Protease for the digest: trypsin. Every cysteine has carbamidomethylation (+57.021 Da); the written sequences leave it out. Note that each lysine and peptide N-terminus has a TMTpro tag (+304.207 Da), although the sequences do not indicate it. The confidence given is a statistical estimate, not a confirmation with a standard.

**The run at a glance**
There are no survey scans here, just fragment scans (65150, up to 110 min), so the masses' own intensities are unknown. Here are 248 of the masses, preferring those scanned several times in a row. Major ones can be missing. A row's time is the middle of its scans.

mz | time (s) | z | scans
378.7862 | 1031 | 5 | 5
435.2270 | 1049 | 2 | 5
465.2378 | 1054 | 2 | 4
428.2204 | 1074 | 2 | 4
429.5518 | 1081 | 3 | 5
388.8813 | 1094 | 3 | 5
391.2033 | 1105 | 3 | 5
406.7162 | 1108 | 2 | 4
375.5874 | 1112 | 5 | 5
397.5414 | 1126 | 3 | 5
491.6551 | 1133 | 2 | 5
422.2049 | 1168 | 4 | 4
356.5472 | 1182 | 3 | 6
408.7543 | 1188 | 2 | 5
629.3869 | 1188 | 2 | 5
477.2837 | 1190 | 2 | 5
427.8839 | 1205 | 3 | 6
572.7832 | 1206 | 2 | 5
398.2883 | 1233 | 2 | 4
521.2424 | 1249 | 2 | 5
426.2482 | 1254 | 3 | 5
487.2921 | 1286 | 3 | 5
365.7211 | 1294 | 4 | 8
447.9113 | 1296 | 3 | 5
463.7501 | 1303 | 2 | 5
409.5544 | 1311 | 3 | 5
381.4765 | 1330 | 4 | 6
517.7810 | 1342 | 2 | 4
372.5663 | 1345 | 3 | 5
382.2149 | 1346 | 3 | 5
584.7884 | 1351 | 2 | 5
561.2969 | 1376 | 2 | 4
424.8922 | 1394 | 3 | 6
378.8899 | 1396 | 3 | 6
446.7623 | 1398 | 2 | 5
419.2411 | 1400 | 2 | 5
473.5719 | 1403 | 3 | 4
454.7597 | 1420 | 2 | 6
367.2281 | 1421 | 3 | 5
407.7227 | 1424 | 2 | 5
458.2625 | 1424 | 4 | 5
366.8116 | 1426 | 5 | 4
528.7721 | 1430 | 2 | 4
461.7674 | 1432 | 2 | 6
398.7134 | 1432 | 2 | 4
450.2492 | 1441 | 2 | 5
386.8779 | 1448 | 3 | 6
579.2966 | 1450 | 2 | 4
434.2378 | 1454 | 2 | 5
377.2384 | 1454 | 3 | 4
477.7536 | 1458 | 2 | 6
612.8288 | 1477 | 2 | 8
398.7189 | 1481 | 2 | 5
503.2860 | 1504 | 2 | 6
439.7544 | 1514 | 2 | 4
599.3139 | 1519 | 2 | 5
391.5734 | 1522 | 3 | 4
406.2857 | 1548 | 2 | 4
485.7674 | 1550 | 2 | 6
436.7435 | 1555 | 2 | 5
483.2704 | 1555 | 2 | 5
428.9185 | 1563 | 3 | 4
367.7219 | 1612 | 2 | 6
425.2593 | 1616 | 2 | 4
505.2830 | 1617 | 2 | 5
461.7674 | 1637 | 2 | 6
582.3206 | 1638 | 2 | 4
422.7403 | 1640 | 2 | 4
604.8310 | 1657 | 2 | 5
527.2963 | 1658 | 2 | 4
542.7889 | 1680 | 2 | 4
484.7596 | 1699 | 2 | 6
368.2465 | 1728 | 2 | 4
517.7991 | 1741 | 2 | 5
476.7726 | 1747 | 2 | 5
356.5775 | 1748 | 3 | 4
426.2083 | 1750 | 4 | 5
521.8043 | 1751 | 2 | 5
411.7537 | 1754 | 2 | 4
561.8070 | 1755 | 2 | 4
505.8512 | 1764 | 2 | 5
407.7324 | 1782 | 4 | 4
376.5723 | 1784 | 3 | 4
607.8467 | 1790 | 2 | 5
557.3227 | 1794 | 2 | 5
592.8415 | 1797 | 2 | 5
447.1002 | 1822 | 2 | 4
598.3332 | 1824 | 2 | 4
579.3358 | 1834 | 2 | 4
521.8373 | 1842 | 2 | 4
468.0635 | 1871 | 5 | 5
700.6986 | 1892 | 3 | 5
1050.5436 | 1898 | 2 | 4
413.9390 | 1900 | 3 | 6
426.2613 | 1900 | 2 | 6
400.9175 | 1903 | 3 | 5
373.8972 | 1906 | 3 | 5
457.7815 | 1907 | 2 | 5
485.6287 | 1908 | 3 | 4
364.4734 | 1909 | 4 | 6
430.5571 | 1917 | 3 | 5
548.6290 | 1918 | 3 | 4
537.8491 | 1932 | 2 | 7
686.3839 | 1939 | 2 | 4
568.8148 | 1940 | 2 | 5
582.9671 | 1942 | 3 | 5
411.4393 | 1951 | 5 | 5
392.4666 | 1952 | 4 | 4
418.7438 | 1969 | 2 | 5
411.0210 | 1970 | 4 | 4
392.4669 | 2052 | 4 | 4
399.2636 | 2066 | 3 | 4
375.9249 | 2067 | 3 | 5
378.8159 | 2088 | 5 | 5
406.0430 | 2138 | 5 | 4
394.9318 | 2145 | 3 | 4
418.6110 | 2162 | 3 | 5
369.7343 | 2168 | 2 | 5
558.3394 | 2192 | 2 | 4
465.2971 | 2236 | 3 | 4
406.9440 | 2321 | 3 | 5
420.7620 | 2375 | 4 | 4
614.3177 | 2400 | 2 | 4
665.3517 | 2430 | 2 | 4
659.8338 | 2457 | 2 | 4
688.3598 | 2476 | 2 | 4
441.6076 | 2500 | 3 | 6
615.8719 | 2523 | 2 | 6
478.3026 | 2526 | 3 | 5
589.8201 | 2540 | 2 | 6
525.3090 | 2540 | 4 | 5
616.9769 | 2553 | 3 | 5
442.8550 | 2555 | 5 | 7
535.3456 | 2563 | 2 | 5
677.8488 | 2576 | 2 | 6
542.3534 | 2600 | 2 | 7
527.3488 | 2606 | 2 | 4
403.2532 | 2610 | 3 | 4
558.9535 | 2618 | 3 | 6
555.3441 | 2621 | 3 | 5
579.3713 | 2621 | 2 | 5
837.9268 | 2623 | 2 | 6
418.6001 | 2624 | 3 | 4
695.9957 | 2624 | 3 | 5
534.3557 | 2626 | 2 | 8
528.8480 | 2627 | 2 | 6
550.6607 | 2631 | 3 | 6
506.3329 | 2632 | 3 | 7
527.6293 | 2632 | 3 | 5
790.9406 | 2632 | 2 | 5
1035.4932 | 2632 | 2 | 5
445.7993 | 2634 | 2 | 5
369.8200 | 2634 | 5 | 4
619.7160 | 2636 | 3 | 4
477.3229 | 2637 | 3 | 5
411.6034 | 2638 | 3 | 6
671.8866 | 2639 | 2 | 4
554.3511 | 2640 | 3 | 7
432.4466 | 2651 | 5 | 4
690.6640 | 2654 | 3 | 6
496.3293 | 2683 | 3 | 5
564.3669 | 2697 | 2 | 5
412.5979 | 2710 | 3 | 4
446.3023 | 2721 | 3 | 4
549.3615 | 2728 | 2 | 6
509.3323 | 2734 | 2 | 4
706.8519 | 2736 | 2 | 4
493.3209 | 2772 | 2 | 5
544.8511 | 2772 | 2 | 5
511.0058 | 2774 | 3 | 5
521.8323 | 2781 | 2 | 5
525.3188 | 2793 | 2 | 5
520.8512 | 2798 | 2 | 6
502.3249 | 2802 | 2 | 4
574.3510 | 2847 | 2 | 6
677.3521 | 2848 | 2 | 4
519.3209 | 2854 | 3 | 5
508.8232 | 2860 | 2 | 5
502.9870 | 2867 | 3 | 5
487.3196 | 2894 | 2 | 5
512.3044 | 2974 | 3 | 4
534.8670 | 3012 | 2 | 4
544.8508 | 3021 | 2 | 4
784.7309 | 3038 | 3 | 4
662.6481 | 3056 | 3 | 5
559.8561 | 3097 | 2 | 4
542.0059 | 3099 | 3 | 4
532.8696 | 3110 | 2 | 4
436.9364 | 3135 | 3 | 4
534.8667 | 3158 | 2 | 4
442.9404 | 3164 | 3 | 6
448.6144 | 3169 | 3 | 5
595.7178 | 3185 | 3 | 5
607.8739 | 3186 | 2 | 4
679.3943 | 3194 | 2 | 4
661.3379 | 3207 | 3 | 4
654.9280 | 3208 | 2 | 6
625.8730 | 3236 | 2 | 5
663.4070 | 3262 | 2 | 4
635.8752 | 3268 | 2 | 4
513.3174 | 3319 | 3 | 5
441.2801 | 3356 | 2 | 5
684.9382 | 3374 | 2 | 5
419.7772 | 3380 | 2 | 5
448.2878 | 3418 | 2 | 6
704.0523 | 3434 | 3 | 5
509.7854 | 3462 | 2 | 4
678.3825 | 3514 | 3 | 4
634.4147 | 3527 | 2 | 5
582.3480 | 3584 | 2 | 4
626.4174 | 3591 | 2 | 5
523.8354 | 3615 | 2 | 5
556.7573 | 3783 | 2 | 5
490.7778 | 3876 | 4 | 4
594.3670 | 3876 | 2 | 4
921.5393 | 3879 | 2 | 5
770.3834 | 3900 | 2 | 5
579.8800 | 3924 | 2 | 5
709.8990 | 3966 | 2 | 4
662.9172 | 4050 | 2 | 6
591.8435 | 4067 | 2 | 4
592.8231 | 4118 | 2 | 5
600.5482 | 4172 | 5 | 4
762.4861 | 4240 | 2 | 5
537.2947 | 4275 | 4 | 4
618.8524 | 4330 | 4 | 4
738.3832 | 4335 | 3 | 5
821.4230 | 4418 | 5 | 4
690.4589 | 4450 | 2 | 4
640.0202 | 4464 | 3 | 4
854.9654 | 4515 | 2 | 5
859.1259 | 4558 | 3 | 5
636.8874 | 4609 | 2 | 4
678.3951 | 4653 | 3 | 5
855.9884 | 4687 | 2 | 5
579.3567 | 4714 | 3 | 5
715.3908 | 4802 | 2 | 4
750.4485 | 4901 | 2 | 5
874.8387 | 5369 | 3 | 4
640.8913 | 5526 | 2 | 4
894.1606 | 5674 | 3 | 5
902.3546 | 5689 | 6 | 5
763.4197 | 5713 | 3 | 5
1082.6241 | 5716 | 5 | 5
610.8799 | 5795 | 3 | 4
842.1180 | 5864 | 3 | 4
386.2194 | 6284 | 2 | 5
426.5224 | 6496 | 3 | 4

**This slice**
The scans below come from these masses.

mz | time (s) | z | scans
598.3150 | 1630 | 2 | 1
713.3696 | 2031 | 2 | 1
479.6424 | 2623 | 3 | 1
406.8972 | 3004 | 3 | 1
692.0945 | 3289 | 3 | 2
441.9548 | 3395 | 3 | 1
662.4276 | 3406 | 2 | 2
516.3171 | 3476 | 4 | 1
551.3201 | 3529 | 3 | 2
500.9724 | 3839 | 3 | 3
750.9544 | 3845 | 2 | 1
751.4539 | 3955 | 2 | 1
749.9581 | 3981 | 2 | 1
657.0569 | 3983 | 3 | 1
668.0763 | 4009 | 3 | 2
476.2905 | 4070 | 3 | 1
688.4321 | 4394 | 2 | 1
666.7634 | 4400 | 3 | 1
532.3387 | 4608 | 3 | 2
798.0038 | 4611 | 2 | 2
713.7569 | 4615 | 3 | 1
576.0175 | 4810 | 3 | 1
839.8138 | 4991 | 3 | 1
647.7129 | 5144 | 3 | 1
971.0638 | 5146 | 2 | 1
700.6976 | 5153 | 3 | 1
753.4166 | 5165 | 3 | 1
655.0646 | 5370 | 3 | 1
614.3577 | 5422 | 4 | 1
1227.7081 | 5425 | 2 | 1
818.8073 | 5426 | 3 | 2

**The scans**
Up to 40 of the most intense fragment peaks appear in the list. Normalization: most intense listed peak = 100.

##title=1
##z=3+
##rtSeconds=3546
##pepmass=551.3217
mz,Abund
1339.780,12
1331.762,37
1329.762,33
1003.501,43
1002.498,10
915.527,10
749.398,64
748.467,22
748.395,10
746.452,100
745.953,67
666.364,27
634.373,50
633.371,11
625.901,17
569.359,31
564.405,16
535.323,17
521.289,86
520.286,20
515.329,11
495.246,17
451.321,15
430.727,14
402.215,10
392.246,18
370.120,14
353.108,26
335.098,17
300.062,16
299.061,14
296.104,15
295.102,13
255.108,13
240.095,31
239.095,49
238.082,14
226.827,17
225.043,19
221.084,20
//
Assigned peaks:
y1 451.32
y2 564.41
b2 535.32
b3 666.36
b4^2+ 402.22
b5^2+ 430.73
b6^2+ 495.25
Likeliest peptide: VMMHGEVLK
Assignment confidence: probable, 90%

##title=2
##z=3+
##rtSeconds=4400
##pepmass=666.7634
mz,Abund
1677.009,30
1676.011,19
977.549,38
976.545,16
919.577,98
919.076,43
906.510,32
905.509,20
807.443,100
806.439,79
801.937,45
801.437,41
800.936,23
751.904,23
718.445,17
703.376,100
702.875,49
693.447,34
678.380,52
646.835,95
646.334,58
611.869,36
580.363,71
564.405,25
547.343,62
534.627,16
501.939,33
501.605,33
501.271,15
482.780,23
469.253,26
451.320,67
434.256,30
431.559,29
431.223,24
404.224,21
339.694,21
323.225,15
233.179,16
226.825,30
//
Assigned peaks:
y1 451.32
y2 564.41
b1 434.26
b5^2+ 611.87
Likeliest peptide: EKLQDLVLK
Assignment confidence: probable, 90%

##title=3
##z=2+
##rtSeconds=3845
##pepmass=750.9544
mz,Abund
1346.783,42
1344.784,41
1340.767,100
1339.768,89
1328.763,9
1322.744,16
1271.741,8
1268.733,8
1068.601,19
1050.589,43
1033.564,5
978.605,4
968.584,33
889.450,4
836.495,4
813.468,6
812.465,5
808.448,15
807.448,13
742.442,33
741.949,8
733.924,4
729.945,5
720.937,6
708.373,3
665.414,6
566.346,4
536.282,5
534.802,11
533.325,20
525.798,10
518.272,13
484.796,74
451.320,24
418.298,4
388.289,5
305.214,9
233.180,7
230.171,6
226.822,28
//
Assigned peaks:
y1 451.32
y2 566.35
y3 665.41
y5 968.58
y5^2+ 484.80
b1 418.30
b2 533.33
b4 836.50
b6 1050.59
b6^2+ 525.80
b6-17 1033.56
parent-18^2+ 741.95
parent-17^2+ 742.44
int(DFRV) 518.27
tag ion 305.21
Likeliest peptide: LDFRVDK
Assignment confidence: secure, 98%

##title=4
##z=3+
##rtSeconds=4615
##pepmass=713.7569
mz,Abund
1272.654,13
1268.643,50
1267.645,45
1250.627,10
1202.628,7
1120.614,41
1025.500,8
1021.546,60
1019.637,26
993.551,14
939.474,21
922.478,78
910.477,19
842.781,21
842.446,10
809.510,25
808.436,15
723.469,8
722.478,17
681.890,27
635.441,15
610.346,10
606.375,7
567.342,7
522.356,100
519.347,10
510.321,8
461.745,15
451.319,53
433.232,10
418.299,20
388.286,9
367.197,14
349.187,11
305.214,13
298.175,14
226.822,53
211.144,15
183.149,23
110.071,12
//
Assigned peaks:
y1 451.32
y2 522.36
y3 635.44
y4 722.48
y5 809.51
y7 1019.64
y7^2+ 510.32
b1 418.30
b2 519.35
b3 606.38
b5 808.44
b7 922.48
b8 1021.55
b9 1120.61
a8 993.55
int(PL-28) 183.15
int(PL) 211.14
int(PLS) 298.18
tag ion 305.21
Likeliest peptide: LTSSDGGVVPLSSIAK
Assignment confidence: secure, 99%

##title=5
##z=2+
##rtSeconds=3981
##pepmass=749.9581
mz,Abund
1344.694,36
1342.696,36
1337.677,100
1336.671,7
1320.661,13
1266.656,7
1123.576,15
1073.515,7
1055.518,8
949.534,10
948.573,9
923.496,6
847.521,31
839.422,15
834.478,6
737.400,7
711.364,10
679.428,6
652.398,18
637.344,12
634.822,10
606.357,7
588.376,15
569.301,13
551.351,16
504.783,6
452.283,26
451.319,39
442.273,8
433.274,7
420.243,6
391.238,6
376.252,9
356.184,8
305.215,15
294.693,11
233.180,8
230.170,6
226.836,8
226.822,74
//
Assigned peaks:
y1 451.32
y3 679.43
y5 847.52
y6 948.57
b1 452.28
b2 551.35
b3 652.40
b6 949.53
tag ion 305.22
Likeliest peptide: FVTPAEVK
Assignment confidence: secure, 99%

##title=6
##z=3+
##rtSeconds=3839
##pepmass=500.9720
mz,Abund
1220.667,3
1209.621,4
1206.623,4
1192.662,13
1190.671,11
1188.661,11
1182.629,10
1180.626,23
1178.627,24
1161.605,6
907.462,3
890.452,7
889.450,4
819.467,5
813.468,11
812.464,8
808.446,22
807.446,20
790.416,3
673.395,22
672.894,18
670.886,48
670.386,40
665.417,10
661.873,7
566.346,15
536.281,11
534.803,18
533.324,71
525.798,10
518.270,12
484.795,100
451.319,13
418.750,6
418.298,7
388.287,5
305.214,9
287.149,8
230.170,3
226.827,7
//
Same neutral mass as scan 3, at another charge and at about the same time. The peaks in common include scan 3's b1, b2, b6^2+, y1, y2, y3 and y5^2+.
Assigned peaks:
y1 451.32
y2 566.35
y3 665.42
y5^2+ 484.80
b1 418.30
b2 533.32
b4^2+ 418.75
b6^2+ 525.80
b4-17 819.47
int(DFRV) 518.27
tag ion 305.21
Likeliest peptide: LDFRVDK
Assignment confidence: secure, 98%

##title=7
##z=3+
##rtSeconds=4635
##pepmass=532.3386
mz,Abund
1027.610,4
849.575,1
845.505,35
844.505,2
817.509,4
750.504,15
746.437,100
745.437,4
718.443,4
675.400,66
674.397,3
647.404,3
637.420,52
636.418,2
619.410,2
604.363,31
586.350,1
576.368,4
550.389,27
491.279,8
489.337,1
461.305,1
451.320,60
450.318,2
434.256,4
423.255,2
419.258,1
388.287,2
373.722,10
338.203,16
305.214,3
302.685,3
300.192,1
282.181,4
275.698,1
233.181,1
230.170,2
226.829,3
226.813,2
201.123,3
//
Assigned peaks:
y1 451.32
y2 550.39
y2^2+ 275.70
y3 637.42
y4 750.50
y5 849.58
b1 434.26
b2 491.28
b3 604.36
b4 675.40
b5 746.44
b6 845.51
y3-18 619.41
b3-18 586.35
b8-18 1027.61
a3 576.37
a4 647.40
a5 718.44
a6 817.51
int(IS) 201.12
int(VIS-18) 282.18
int(VIS) 300.19
tag ion 305.21
Likeliest peptide: EGLAAVISVK
Assignment confidence: secure, 99%

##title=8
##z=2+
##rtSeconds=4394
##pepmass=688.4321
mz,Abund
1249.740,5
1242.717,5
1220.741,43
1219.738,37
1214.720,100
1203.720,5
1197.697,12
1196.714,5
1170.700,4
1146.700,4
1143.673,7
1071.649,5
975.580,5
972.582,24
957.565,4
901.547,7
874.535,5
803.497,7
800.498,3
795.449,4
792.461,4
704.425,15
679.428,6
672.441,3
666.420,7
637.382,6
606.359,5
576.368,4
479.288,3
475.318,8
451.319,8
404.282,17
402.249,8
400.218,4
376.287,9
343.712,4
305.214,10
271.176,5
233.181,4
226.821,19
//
Assigned peaks:
y6 672.44
y7 800.50
y8 901.55
y9 972.58
b1 404.28
b2 475.32
b3 576.37
b4 704.43
b5 803.50
b6 874.54
b7 975.58
y2-17 271.18
b7-18 957.57
b8-17 1071.65
a1 376.29
parent-18^2+ 679.43
int(ATQV) 400.22
tag ion 305.21
Likeliest peptide: VATQVATILR
Assignment confidence: favoured, 75%

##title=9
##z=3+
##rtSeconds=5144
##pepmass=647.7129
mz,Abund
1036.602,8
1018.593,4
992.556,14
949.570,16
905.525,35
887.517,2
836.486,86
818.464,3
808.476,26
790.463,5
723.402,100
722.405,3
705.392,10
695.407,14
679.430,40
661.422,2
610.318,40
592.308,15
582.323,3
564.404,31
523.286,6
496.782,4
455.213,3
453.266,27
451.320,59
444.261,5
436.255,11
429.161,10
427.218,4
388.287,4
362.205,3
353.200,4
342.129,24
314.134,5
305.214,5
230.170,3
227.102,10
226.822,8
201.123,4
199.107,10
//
Assigned peaks:
y1 451.32
y2 564.40
y3 679.43
y4 808.48
y5 905.53
y5^2+ 453.27
y6 992.56
y6^2+ 496.78
b1 436.26
b2 523.29
b3 610.32
b4 723.40
b5 836.49
b6 949.57
b7 1036.60
y3-18 661.42
y4-18 790.46
y5-18 887.52
y5-18^2+ 444.26
b3-18 592.31
b4-18 705.39
b7-18 1018.59
a3 582.32
a4 695.41
int(PE-28) 199.11
int(SL) 201.12
int(PE) 227.10
int(SPE) 314.13
int(PED) 342.13
int(ISPE) 427.22
int(SPED) 429.16
int(PEDL) 455.21
tag ion 305.21
Likeliest peptide: MSSLLISPEDLK
Assignment confidence: secure, 99%

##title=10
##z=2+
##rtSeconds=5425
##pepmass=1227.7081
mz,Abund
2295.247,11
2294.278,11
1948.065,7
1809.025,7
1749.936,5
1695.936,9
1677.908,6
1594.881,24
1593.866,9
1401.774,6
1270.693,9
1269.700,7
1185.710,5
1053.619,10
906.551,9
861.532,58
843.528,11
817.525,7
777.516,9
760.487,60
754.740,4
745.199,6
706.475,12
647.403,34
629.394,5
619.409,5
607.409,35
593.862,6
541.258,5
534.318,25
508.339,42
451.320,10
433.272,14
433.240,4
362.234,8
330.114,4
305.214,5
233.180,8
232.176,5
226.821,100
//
Assigned peaks:
y1 451.32
y2 508.34
y3 607.41
y4 706.48
y5 777.52
y6 906.55
y7 1053.62
y9 1269.70
y12 1593.87
b1 362.23
b2 433.27
b3 534.32
b4 647.40
b5 760.49
b6 861.53
b9 1185.71
b11 1401.77
b13 1677.91
b4-18 629.39
b6-18 843.53
a4 619.41
int(PNLSE) 541.26
tag ion 305.21
y9 M+1 1270.69
Likeliest peptide: GATLLTPNLSEFEAVVGK
Assignment confidence: secure, 99%

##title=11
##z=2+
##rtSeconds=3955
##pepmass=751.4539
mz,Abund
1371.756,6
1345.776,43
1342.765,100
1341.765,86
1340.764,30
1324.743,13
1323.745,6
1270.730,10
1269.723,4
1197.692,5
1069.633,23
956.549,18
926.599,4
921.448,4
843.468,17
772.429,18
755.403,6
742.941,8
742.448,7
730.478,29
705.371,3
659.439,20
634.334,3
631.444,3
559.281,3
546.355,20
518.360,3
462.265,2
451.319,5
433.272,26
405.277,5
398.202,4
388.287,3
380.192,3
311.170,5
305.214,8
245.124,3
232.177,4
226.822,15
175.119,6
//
Assigned peaks:
y1 175.12
y4 462.27
y7 772.43
y8 843.47
y9 956.55
y10 1069.63
b1 433.27
b2 546.36
b3 659.44
b4 730.48
b6 926.60
y2-17 245.12
y5-17 559.28
y7-17 755.40
a1 405.28
a2 518.36
a3 631.44
parent-18^2+ 742.45
parent-17^2+ 742.94
int(PVN) 311.17
int(PVNS) 398.20
tag ion 305.21
Likeliest peptide: QLLAPVNSISR
Assignment confidence: secure, 99%

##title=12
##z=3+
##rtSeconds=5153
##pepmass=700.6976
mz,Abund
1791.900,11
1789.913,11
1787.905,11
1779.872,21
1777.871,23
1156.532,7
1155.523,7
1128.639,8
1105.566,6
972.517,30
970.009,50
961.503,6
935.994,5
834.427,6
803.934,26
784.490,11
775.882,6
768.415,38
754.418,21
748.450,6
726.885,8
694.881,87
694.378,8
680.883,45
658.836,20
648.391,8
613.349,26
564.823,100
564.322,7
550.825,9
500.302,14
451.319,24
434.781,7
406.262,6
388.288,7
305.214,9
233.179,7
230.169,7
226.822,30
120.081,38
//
Assigned peaks:
b2^2+ 434.78
b3^2+ 500.30
b4 1128.64
b4^2+ 564.82
b5^2+ 613.35
b6^2+ 694.88
b7^2+ 768.42
b8^2+ 803.93
imm(F) 120.08
tag ion 305.21
Likeliest peptide: KMMEPYFAVDNF
Assignment confidence: secure, 99%

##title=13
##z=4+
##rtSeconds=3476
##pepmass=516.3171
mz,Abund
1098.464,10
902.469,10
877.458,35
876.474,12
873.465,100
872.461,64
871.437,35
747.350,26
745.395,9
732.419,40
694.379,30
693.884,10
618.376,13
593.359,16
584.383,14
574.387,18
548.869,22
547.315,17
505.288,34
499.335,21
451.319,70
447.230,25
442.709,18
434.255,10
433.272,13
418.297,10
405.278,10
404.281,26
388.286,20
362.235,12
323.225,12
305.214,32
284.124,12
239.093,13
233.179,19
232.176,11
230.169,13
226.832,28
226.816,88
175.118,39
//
Assigned peaks:
y1 451.32
y3^2+ 499.34
y4^2+ 548.87
y5^2+ 584.38
b1 434.26
b2 505.29
b3 618.38
b4 732.42
tag ion 305.21
Likeliest peptide: EALNYAVNKK
Assignment confidence: secure, 99%

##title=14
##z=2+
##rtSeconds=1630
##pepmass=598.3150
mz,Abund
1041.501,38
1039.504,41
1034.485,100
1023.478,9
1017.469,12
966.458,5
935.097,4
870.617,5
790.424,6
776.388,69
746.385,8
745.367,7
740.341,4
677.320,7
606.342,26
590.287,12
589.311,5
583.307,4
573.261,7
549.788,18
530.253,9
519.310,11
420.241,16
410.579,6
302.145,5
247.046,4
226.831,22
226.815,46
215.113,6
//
Assigned peaks:
y6 590.29
y7 677.32
y8 776.39
b1 420.24
b2 519.31
b3 606.34
b5 790.42
y2-17 215.11
y3-17 302.15
y6-17 573.26
parent-18^2+ 589.31
Likeliest peptide: DVSPSSSGR
Assignment confidence: probable, 85%

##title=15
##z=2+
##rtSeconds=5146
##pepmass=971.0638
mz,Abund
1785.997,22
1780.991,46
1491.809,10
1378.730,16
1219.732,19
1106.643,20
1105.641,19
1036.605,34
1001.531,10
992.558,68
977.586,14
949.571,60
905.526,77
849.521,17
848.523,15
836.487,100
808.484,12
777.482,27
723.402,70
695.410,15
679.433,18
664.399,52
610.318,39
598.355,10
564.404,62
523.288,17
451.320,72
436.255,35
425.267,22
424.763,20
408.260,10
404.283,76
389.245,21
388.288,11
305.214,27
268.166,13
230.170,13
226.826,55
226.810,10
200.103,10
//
The same neutral mass as scan 9, in a different charge state and at about the same time. Shared peaks include that scan's b5, b6, b7, y1, y2, y3, y5 and y6.
Assigned peaks:
y1 451.32
y2 564.40
y3 679.43
y5 905.53
y6 992.56
y7 1105.64
b1 436.26
b2 523.29
b3 610.32
b4 723.40
b5 836.49
b6 949.57
b7 1036.61
a1 408.26
a4 695.41
tag ion 305.21
y7 M+1 1106.64
Likeliest peptide: MSSLLISPEDLK
Assignment confidence: secure, 99%

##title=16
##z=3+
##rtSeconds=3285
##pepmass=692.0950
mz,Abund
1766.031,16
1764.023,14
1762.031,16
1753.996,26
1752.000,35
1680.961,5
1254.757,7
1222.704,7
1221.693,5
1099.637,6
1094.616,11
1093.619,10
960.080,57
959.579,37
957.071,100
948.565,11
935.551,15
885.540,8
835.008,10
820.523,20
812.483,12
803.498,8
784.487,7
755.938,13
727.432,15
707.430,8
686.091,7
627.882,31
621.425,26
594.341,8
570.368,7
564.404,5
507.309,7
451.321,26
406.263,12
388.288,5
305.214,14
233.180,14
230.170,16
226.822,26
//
Assigned peaks:
y1 451.32
y2 564.40
y3 621.43
y5 820.52
y6 935.55
y9^2+ 784.49
y10^2+ 835.01
b1 406.26
b2 507.31
b3 594.34
b4 707.43
b5^2+ 570.37
b6 1254.76
b6^2+ 627.88
b8^2+ 727.43
b9^2+ 755.94
b10^2+ 812.48
y5-17 803.50
parent-18^3+ 686.09
tag ion 305.21
Likeliest peptide: TTSLKDQAGLK
Assignment confidence: secure, 99%

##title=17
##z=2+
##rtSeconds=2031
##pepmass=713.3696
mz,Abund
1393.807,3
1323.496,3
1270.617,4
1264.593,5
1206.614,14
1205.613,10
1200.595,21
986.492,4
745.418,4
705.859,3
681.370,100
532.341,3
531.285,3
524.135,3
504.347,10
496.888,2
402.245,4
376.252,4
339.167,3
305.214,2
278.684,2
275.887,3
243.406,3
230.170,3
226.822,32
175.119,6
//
Assigned peaks:
y1 175.12
y3 402.25
y4 531.29
b1 376.25
b3 532.34
y9-64 986.49
a3 504.35
parent-64^2+ 681.37
tag ion 305.21
Likeliest peptide: AGVM(ox)SEEQVR
Assignment confidence: probable, 90%

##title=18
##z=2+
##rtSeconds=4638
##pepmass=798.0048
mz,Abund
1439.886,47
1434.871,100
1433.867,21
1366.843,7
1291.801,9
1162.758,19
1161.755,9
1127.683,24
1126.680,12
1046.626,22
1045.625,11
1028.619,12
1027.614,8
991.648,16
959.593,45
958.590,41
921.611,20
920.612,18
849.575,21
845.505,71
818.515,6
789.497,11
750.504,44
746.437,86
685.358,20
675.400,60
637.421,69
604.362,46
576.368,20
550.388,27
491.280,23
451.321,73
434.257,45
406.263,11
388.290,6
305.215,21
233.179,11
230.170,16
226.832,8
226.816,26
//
The same neutral mass as scan 7, in a different charge state and at about the same time. Recurring here: scan 7's b4, b5, b6, y1, y2, y3, y4 and y5.
Assigned peaks:
y1 451.32
y2 550.39
y3 637.42
y4 750.50
y5 849.58
y6 920.61
y7 991.65
y9 1161.76
b1 434.26
b2 491.28
b3 604.36
b4 675.40
b5 746.44
b6 845.51
b7 958.59
b8 1045.63
b8-18 1027.61
b9-18 1126.68
a1 406.26
a3 576.37
parent-17^2+ 789.50
tag ion 305.22
y6 M+1 921.61
b7 M+1 959.59
Likeliest peptide: EGLAAVISVK
Assignment confidence: secure, 99%

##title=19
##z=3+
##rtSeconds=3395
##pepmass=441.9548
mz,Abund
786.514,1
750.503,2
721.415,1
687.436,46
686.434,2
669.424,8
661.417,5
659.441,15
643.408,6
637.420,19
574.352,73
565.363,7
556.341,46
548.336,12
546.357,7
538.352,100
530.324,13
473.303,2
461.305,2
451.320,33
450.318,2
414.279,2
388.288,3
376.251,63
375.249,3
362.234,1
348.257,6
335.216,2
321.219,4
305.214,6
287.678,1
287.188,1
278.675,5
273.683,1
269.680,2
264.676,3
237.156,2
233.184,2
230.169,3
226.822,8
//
Assigned peaks:
y1 451.32
y2 538.35
y2^2+ 269.68
y3 637.42
y4 750.50
b1 376.25
b2 473.30
b3 574.35
b4 687.44
b3-18 556.34
b4-18 669.42
a1 348.26
a3 546.36
a4 659.44
tag ion 305.21
Likeliest peptide: APTLVSK
Assignment confidence: secure, 99%

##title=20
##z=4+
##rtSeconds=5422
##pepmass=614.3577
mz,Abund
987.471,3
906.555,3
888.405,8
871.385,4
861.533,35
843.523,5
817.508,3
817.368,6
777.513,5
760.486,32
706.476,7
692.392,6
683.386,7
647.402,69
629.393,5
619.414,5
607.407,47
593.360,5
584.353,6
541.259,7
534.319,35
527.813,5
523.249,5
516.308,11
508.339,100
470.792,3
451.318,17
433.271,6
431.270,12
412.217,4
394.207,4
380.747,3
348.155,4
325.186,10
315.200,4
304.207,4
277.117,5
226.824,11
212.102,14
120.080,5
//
Same neutral mass as scan 10, in a different charge state and at about the same time. Shared peaks include that scan's b5, b6, y1, y2, y3, y4, y5 and y6.
Assigned peaks:
y1 451.32
y2 508.34
y3 607.41
y3^2+ 304.21
y4 706.48
y5 777.51
y6 906.56
b2 433.27
b3 534.32
b4 647.40
b5 760.49
b6 861.53
y5-17^2+ 380.75
y10-17^2+ 683.39
b3-18 516.31
b4-18 629.39
b6-18 843.52
int(PN) 212.10
int(EF) 277.12
int(PNL) 325.19
int(FEA) 348.16
int(PNLS) 412.22
int(PNLSE) 541.26
imm(F) 120.08
Likeliest peptide: GATLLTPNLSEFEAVVGK
Assignment confidence: secure, 99%

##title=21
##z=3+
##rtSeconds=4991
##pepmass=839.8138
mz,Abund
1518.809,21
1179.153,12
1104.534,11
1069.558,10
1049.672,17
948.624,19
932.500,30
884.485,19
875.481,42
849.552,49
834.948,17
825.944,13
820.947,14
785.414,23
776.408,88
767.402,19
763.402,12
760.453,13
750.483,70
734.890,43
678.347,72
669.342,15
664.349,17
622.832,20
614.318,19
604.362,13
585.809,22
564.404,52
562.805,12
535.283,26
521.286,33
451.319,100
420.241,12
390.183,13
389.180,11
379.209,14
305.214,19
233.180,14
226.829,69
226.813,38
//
Assigned peaks:
y1 451.32
y2 564.40
y3 750.48
y4 849.55
y5 948.62
y6 1049.67
b1 420.24
b3 604.36
b5 760.45
b6 875.48
b7 932.50
b8 1069.56
b8^2+ 535.28
b9^2+ 585.81
b10^2+ 614.32
b11^2+ 678.35
b12^2+ 734.89
b13^2+ 785.41
b14^2+ 834.95
b15^2+ 884.49
b11-18^2+ 669.34
b13-18^2+ 776.41
b14-18^2+ 825.94
tag ion 305.21
Likeliest peptide: DALGVDGHTGQLTVVWLK
Assignment confidence: secure, 99%

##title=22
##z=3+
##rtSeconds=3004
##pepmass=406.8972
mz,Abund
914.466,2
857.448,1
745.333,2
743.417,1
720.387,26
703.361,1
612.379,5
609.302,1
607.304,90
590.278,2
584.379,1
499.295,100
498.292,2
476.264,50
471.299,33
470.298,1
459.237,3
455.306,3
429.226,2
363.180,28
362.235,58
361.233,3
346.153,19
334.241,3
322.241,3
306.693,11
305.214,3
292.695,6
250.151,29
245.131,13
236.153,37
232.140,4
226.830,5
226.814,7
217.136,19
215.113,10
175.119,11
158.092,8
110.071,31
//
Assigned peaks:
y1 175.12
y2 232.14
y3 363.18
y4 476.26
y5 607.30
y6 720.39
y7 857.45
y7^2+ 429.23
b1 362.24
b2 499.30
b2^2+ 250.15
b3 612.38
b3^2+ 306.69
b4 743.42
y1-17 158.09
y2-17 215.11
y3-17 346.15
y4-17 459.24
y5-17 590.28
y6-17 703.36
a1 334.24
a2 471.30
a3 584.38
int(IM-28) 217.14
int(IM) 245.13
imm(H) 110.07
tag ion 305.21
Likeliest peptide: GHIMIMGR
Assignment confidence: secure, 99%

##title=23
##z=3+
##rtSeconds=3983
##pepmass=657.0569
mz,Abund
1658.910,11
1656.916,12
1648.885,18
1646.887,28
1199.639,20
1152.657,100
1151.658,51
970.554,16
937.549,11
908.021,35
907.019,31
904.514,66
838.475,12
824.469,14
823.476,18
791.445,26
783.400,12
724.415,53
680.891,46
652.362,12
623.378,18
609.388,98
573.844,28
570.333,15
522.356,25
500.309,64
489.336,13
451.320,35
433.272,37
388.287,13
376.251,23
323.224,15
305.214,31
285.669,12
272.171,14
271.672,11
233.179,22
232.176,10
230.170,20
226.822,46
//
Assigned peaks:
y1 451.32
y3 609.39
y4 724.42
y5 823.48
y6 970.55
b3^2+ 500.31
b4^2+ 573.84
b5^2+ 623.38
b6^2+ 680.89
tag ion 305.21
Likeliest peptide: FKDFVN(deam)GTK
Assignment confidence: secure, 99%

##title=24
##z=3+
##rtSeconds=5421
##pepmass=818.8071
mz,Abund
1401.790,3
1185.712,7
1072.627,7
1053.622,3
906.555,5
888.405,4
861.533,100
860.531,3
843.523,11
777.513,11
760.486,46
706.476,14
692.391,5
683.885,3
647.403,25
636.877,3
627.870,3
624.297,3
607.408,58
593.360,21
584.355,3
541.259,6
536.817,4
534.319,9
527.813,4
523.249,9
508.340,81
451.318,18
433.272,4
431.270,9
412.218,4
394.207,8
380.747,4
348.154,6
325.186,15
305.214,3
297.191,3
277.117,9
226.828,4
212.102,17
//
Same neutral mass as scan 10, in a different charge state and at about the same time. The peaks in common include scan 10's b11, y1, y2, y3, y4, y5, y6 and y7.
Assigned peaks:
y1 451.32
y2 508.34
y3 607.41
y4 706.48
y5 777.51
y6 906.56
y7 1053.62
b2 433.27
b3 534.32
b4 647.40
b5 760.49
b6 861.53
b8 1072.63
b9 1185.71
b11 1401.79
y5-17^2+ 380.75
b6-18 843.52
int(PN) 212.10
int(EF) 277.12
int(PNL) 325.19
int(FEA) 348.15
int(PNLS) 412.22
int(PNLSE) 541.26
tag ion 305.21
Likeliest peptide: GATLLTPNLSEFEAVVGK
Assignment confidence: secure, 99%

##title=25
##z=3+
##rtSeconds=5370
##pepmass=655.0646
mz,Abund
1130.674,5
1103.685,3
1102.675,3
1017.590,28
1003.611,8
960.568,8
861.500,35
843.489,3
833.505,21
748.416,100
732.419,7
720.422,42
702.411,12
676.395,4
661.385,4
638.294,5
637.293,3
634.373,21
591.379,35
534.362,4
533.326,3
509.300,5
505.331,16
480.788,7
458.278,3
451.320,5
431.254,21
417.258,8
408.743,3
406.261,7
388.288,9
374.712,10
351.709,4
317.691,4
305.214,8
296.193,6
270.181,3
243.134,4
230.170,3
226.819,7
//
Assigned peaks:
y1 451.32
y2 534.36
y3 591.38
y3^2+ 296.19
y4 720.42
y5 833.51
y5^2+ 417.26
y7 1003.61
y8 1102.68
b1 406.26
b2 505.33
b3 634.37
b4 748.42
b5 861.50
b6 960.57
b7 1017.59
b8 1130.67
y4-18 702.41
y4-18^2+ 351.71
y5-17^2+ 408.74
b5-18 843.49
int(IE) 243.13
int(IVG) 270.18
tag ion 305.21
y8 M+1 1103.69
Likeliest peptide: TVENIVGLIEGT(-h2o)K
Assignment confidence: probable, 90%

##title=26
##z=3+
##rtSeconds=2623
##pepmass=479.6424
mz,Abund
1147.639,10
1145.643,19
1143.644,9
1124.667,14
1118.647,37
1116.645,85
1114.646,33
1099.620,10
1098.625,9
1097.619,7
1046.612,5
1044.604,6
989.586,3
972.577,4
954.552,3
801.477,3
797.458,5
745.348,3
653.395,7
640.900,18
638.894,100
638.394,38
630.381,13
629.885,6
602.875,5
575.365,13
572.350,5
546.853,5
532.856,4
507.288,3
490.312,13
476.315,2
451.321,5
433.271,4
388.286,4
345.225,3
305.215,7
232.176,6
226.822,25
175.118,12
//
Assigned peaks:
y1 175.12
y3 345.23
y6 572.35
b1 433.27
b4^2+ 490.31
b5^2+ 546.85
b6^2+ 575.37
tag ion 305.22
Likeliest peptide: QKGGIGLR
Assignment confidence: favoured, 80%

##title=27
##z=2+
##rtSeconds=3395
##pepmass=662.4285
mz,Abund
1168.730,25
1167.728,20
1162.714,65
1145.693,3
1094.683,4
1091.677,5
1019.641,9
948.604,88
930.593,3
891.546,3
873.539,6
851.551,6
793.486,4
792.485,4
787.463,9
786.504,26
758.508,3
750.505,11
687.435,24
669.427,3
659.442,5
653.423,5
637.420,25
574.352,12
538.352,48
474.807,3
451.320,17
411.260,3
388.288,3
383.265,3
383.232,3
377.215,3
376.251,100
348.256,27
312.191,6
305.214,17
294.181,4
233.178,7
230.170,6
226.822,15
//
The same neutral mass as scan 19, at another charge and at about the same time. The peaks in common include that scan's b1, b3, b4, y1, y2, y3 and y4.
Assigned peaks:
y1 451.32
y2 538.35
y3 637.42
y4 750.51
y5 851.55
y6 948.60
y6^2+ 474.81
b1 376.25
b3 574.35
b4 687.44
b5 786.50
b6 873.54
y6-18 930.59
b4-18 669.43
a1 348.26
a4 659.44
a5 758.51
parent-18^2+ 653.42
int(PTL-18) 294.18
int(PTL) 312.19
int(PTLV) 411.26
tag ion 305.21
Likeliest peptide: APTLVSK
Assignment confidence: secure, 99%

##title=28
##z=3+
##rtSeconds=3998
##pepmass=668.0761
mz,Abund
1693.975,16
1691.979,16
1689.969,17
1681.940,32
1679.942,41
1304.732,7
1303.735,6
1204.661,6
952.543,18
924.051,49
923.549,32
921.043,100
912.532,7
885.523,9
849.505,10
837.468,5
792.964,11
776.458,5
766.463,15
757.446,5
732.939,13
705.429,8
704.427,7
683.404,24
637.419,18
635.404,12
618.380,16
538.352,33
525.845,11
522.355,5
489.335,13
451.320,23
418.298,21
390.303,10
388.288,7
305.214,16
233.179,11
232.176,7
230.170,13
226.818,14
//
Assigned peaks:
y1 451.32
y2 538.35
y3 637.42
y4 766.46
y5 952.54
y7^2+ 757.45
y8^2+ 792.96
b1 418.30
b2 489.34
b3 618.38
b4^2+ 525.85
b6^2+ 683.40
b7^2+ 732.94
b8^2+ 776.46
a1 390.30
tag ion 305.21
Likeliest peptide: LAEKWEVSK
Assignment confidence: secure, 99%

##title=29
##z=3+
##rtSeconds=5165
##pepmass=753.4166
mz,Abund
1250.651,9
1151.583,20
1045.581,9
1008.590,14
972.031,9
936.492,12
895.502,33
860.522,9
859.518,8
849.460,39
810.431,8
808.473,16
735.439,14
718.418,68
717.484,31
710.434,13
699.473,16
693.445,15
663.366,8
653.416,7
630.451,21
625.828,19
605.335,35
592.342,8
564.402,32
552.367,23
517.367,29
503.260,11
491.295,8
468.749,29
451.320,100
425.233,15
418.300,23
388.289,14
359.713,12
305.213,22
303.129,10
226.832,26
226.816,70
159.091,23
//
Assigned peaks:
y1 451.32
y2 564.40
y3 693.45
y4 808.47
y5 895.50
y6 1008.59
b1 491.30
b2 605.34
b3 718.42
b4 849.46
b5 936.49
b7 1151.58
b8 1250.65
int(SSQ) 303.13
imm(W) 159.09
tag ion 305.21
Likeliest peptide: WNLMSSQVISDELK
Assignment confidence: secure, 99%

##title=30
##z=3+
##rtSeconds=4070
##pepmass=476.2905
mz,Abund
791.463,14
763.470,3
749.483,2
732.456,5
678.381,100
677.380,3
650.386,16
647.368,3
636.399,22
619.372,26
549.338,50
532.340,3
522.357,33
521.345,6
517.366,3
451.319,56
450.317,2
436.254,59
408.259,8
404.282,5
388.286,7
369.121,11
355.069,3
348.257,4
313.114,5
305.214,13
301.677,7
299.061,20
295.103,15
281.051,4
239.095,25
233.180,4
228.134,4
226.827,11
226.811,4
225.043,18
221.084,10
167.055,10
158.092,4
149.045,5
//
Assigned peaks:
y1 451.32
y2 522.36
y3 636.40
y4 749.48
b1 436.25
b2 549.34
b3 678.38
b4 791.46
y3-17 619.37
y4-17 732.46
a1 408.26
a2 521.35
a3 650.39
a4 763.47
int(LN) 228.13
tag ion 305.21
Likeliest peptide: MLELNAK
Assignment confidence: secure, 99%

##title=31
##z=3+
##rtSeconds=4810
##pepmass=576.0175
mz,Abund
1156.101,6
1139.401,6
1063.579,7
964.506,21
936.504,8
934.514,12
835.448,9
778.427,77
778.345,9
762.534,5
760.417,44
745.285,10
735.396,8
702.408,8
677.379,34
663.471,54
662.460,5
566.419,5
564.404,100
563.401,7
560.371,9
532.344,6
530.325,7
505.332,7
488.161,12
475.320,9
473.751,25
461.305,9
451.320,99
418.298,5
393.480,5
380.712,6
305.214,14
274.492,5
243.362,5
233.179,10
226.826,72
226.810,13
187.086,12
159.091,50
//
Assigned peaks:
y1 451.32
y2 564.40
y3 663.47
y4 762.53
b2 461.31
b4 677.38
b5 778.43
b6 964.51
b7 1063.58
b3-18 530.33
b5-18 760.42
a6 936.50
imm(W) 159.09
tag ion 305.21
Likeliest peptide: GVSETWVVLK
Assignment confidence: secure, 99%

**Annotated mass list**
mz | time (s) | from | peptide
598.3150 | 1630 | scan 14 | DVSPSSSGR
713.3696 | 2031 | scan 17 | AGVM(ox)SEEQVR
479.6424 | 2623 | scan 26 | QKGGIGLR (uncertain)
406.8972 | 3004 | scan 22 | GHIMIMGR
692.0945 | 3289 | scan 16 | TTSLKDQAGLK
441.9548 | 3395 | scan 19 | APTLVSK
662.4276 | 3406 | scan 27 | APTLVSK
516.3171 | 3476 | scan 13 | EALNYAVNKK
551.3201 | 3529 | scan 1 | VMMHGEVLK
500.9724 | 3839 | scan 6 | LDFRVDK
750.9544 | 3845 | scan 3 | LDFRVDK
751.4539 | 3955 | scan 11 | QLLAPVNSISR
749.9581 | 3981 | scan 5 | FVTPAEVK
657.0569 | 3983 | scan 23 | FKDFVN(deam)GTK
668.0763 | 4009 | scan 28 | LAEKWEVSK
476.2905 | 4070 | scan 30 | MLELNAK
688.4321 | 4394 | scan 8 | VATQVATILR (uncertain)
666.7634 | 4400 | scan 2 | EKLQDLVLK
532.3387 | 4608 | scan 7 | EGLAAVISVK
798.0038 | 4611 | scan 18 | EGLAAVISVK
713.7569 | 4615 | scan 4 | LTSSDGGVVPLSSIAK
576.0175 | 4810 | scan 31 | GVSETWVVLK
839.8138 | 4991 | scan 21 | DALGVDGHTGQLTVVWLK
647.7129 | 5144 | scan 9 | MSSLLISPEDLK
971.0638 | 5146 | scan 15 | MSSLLISPEDLK
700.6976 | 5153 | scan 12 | KMMEPYFAVDNF
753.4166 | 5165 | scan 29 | WNLMSSQVISDELK
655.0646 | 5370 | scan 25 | TVENIVGLIEGT(-h2o)K
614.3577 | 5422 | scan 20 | GATLLTPNLSEFEAVVGK
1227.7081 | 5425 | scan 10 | GATLLTPNLSEFEAVVGK
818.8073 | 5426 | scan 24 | GATLLTPNLSEFEAVVGK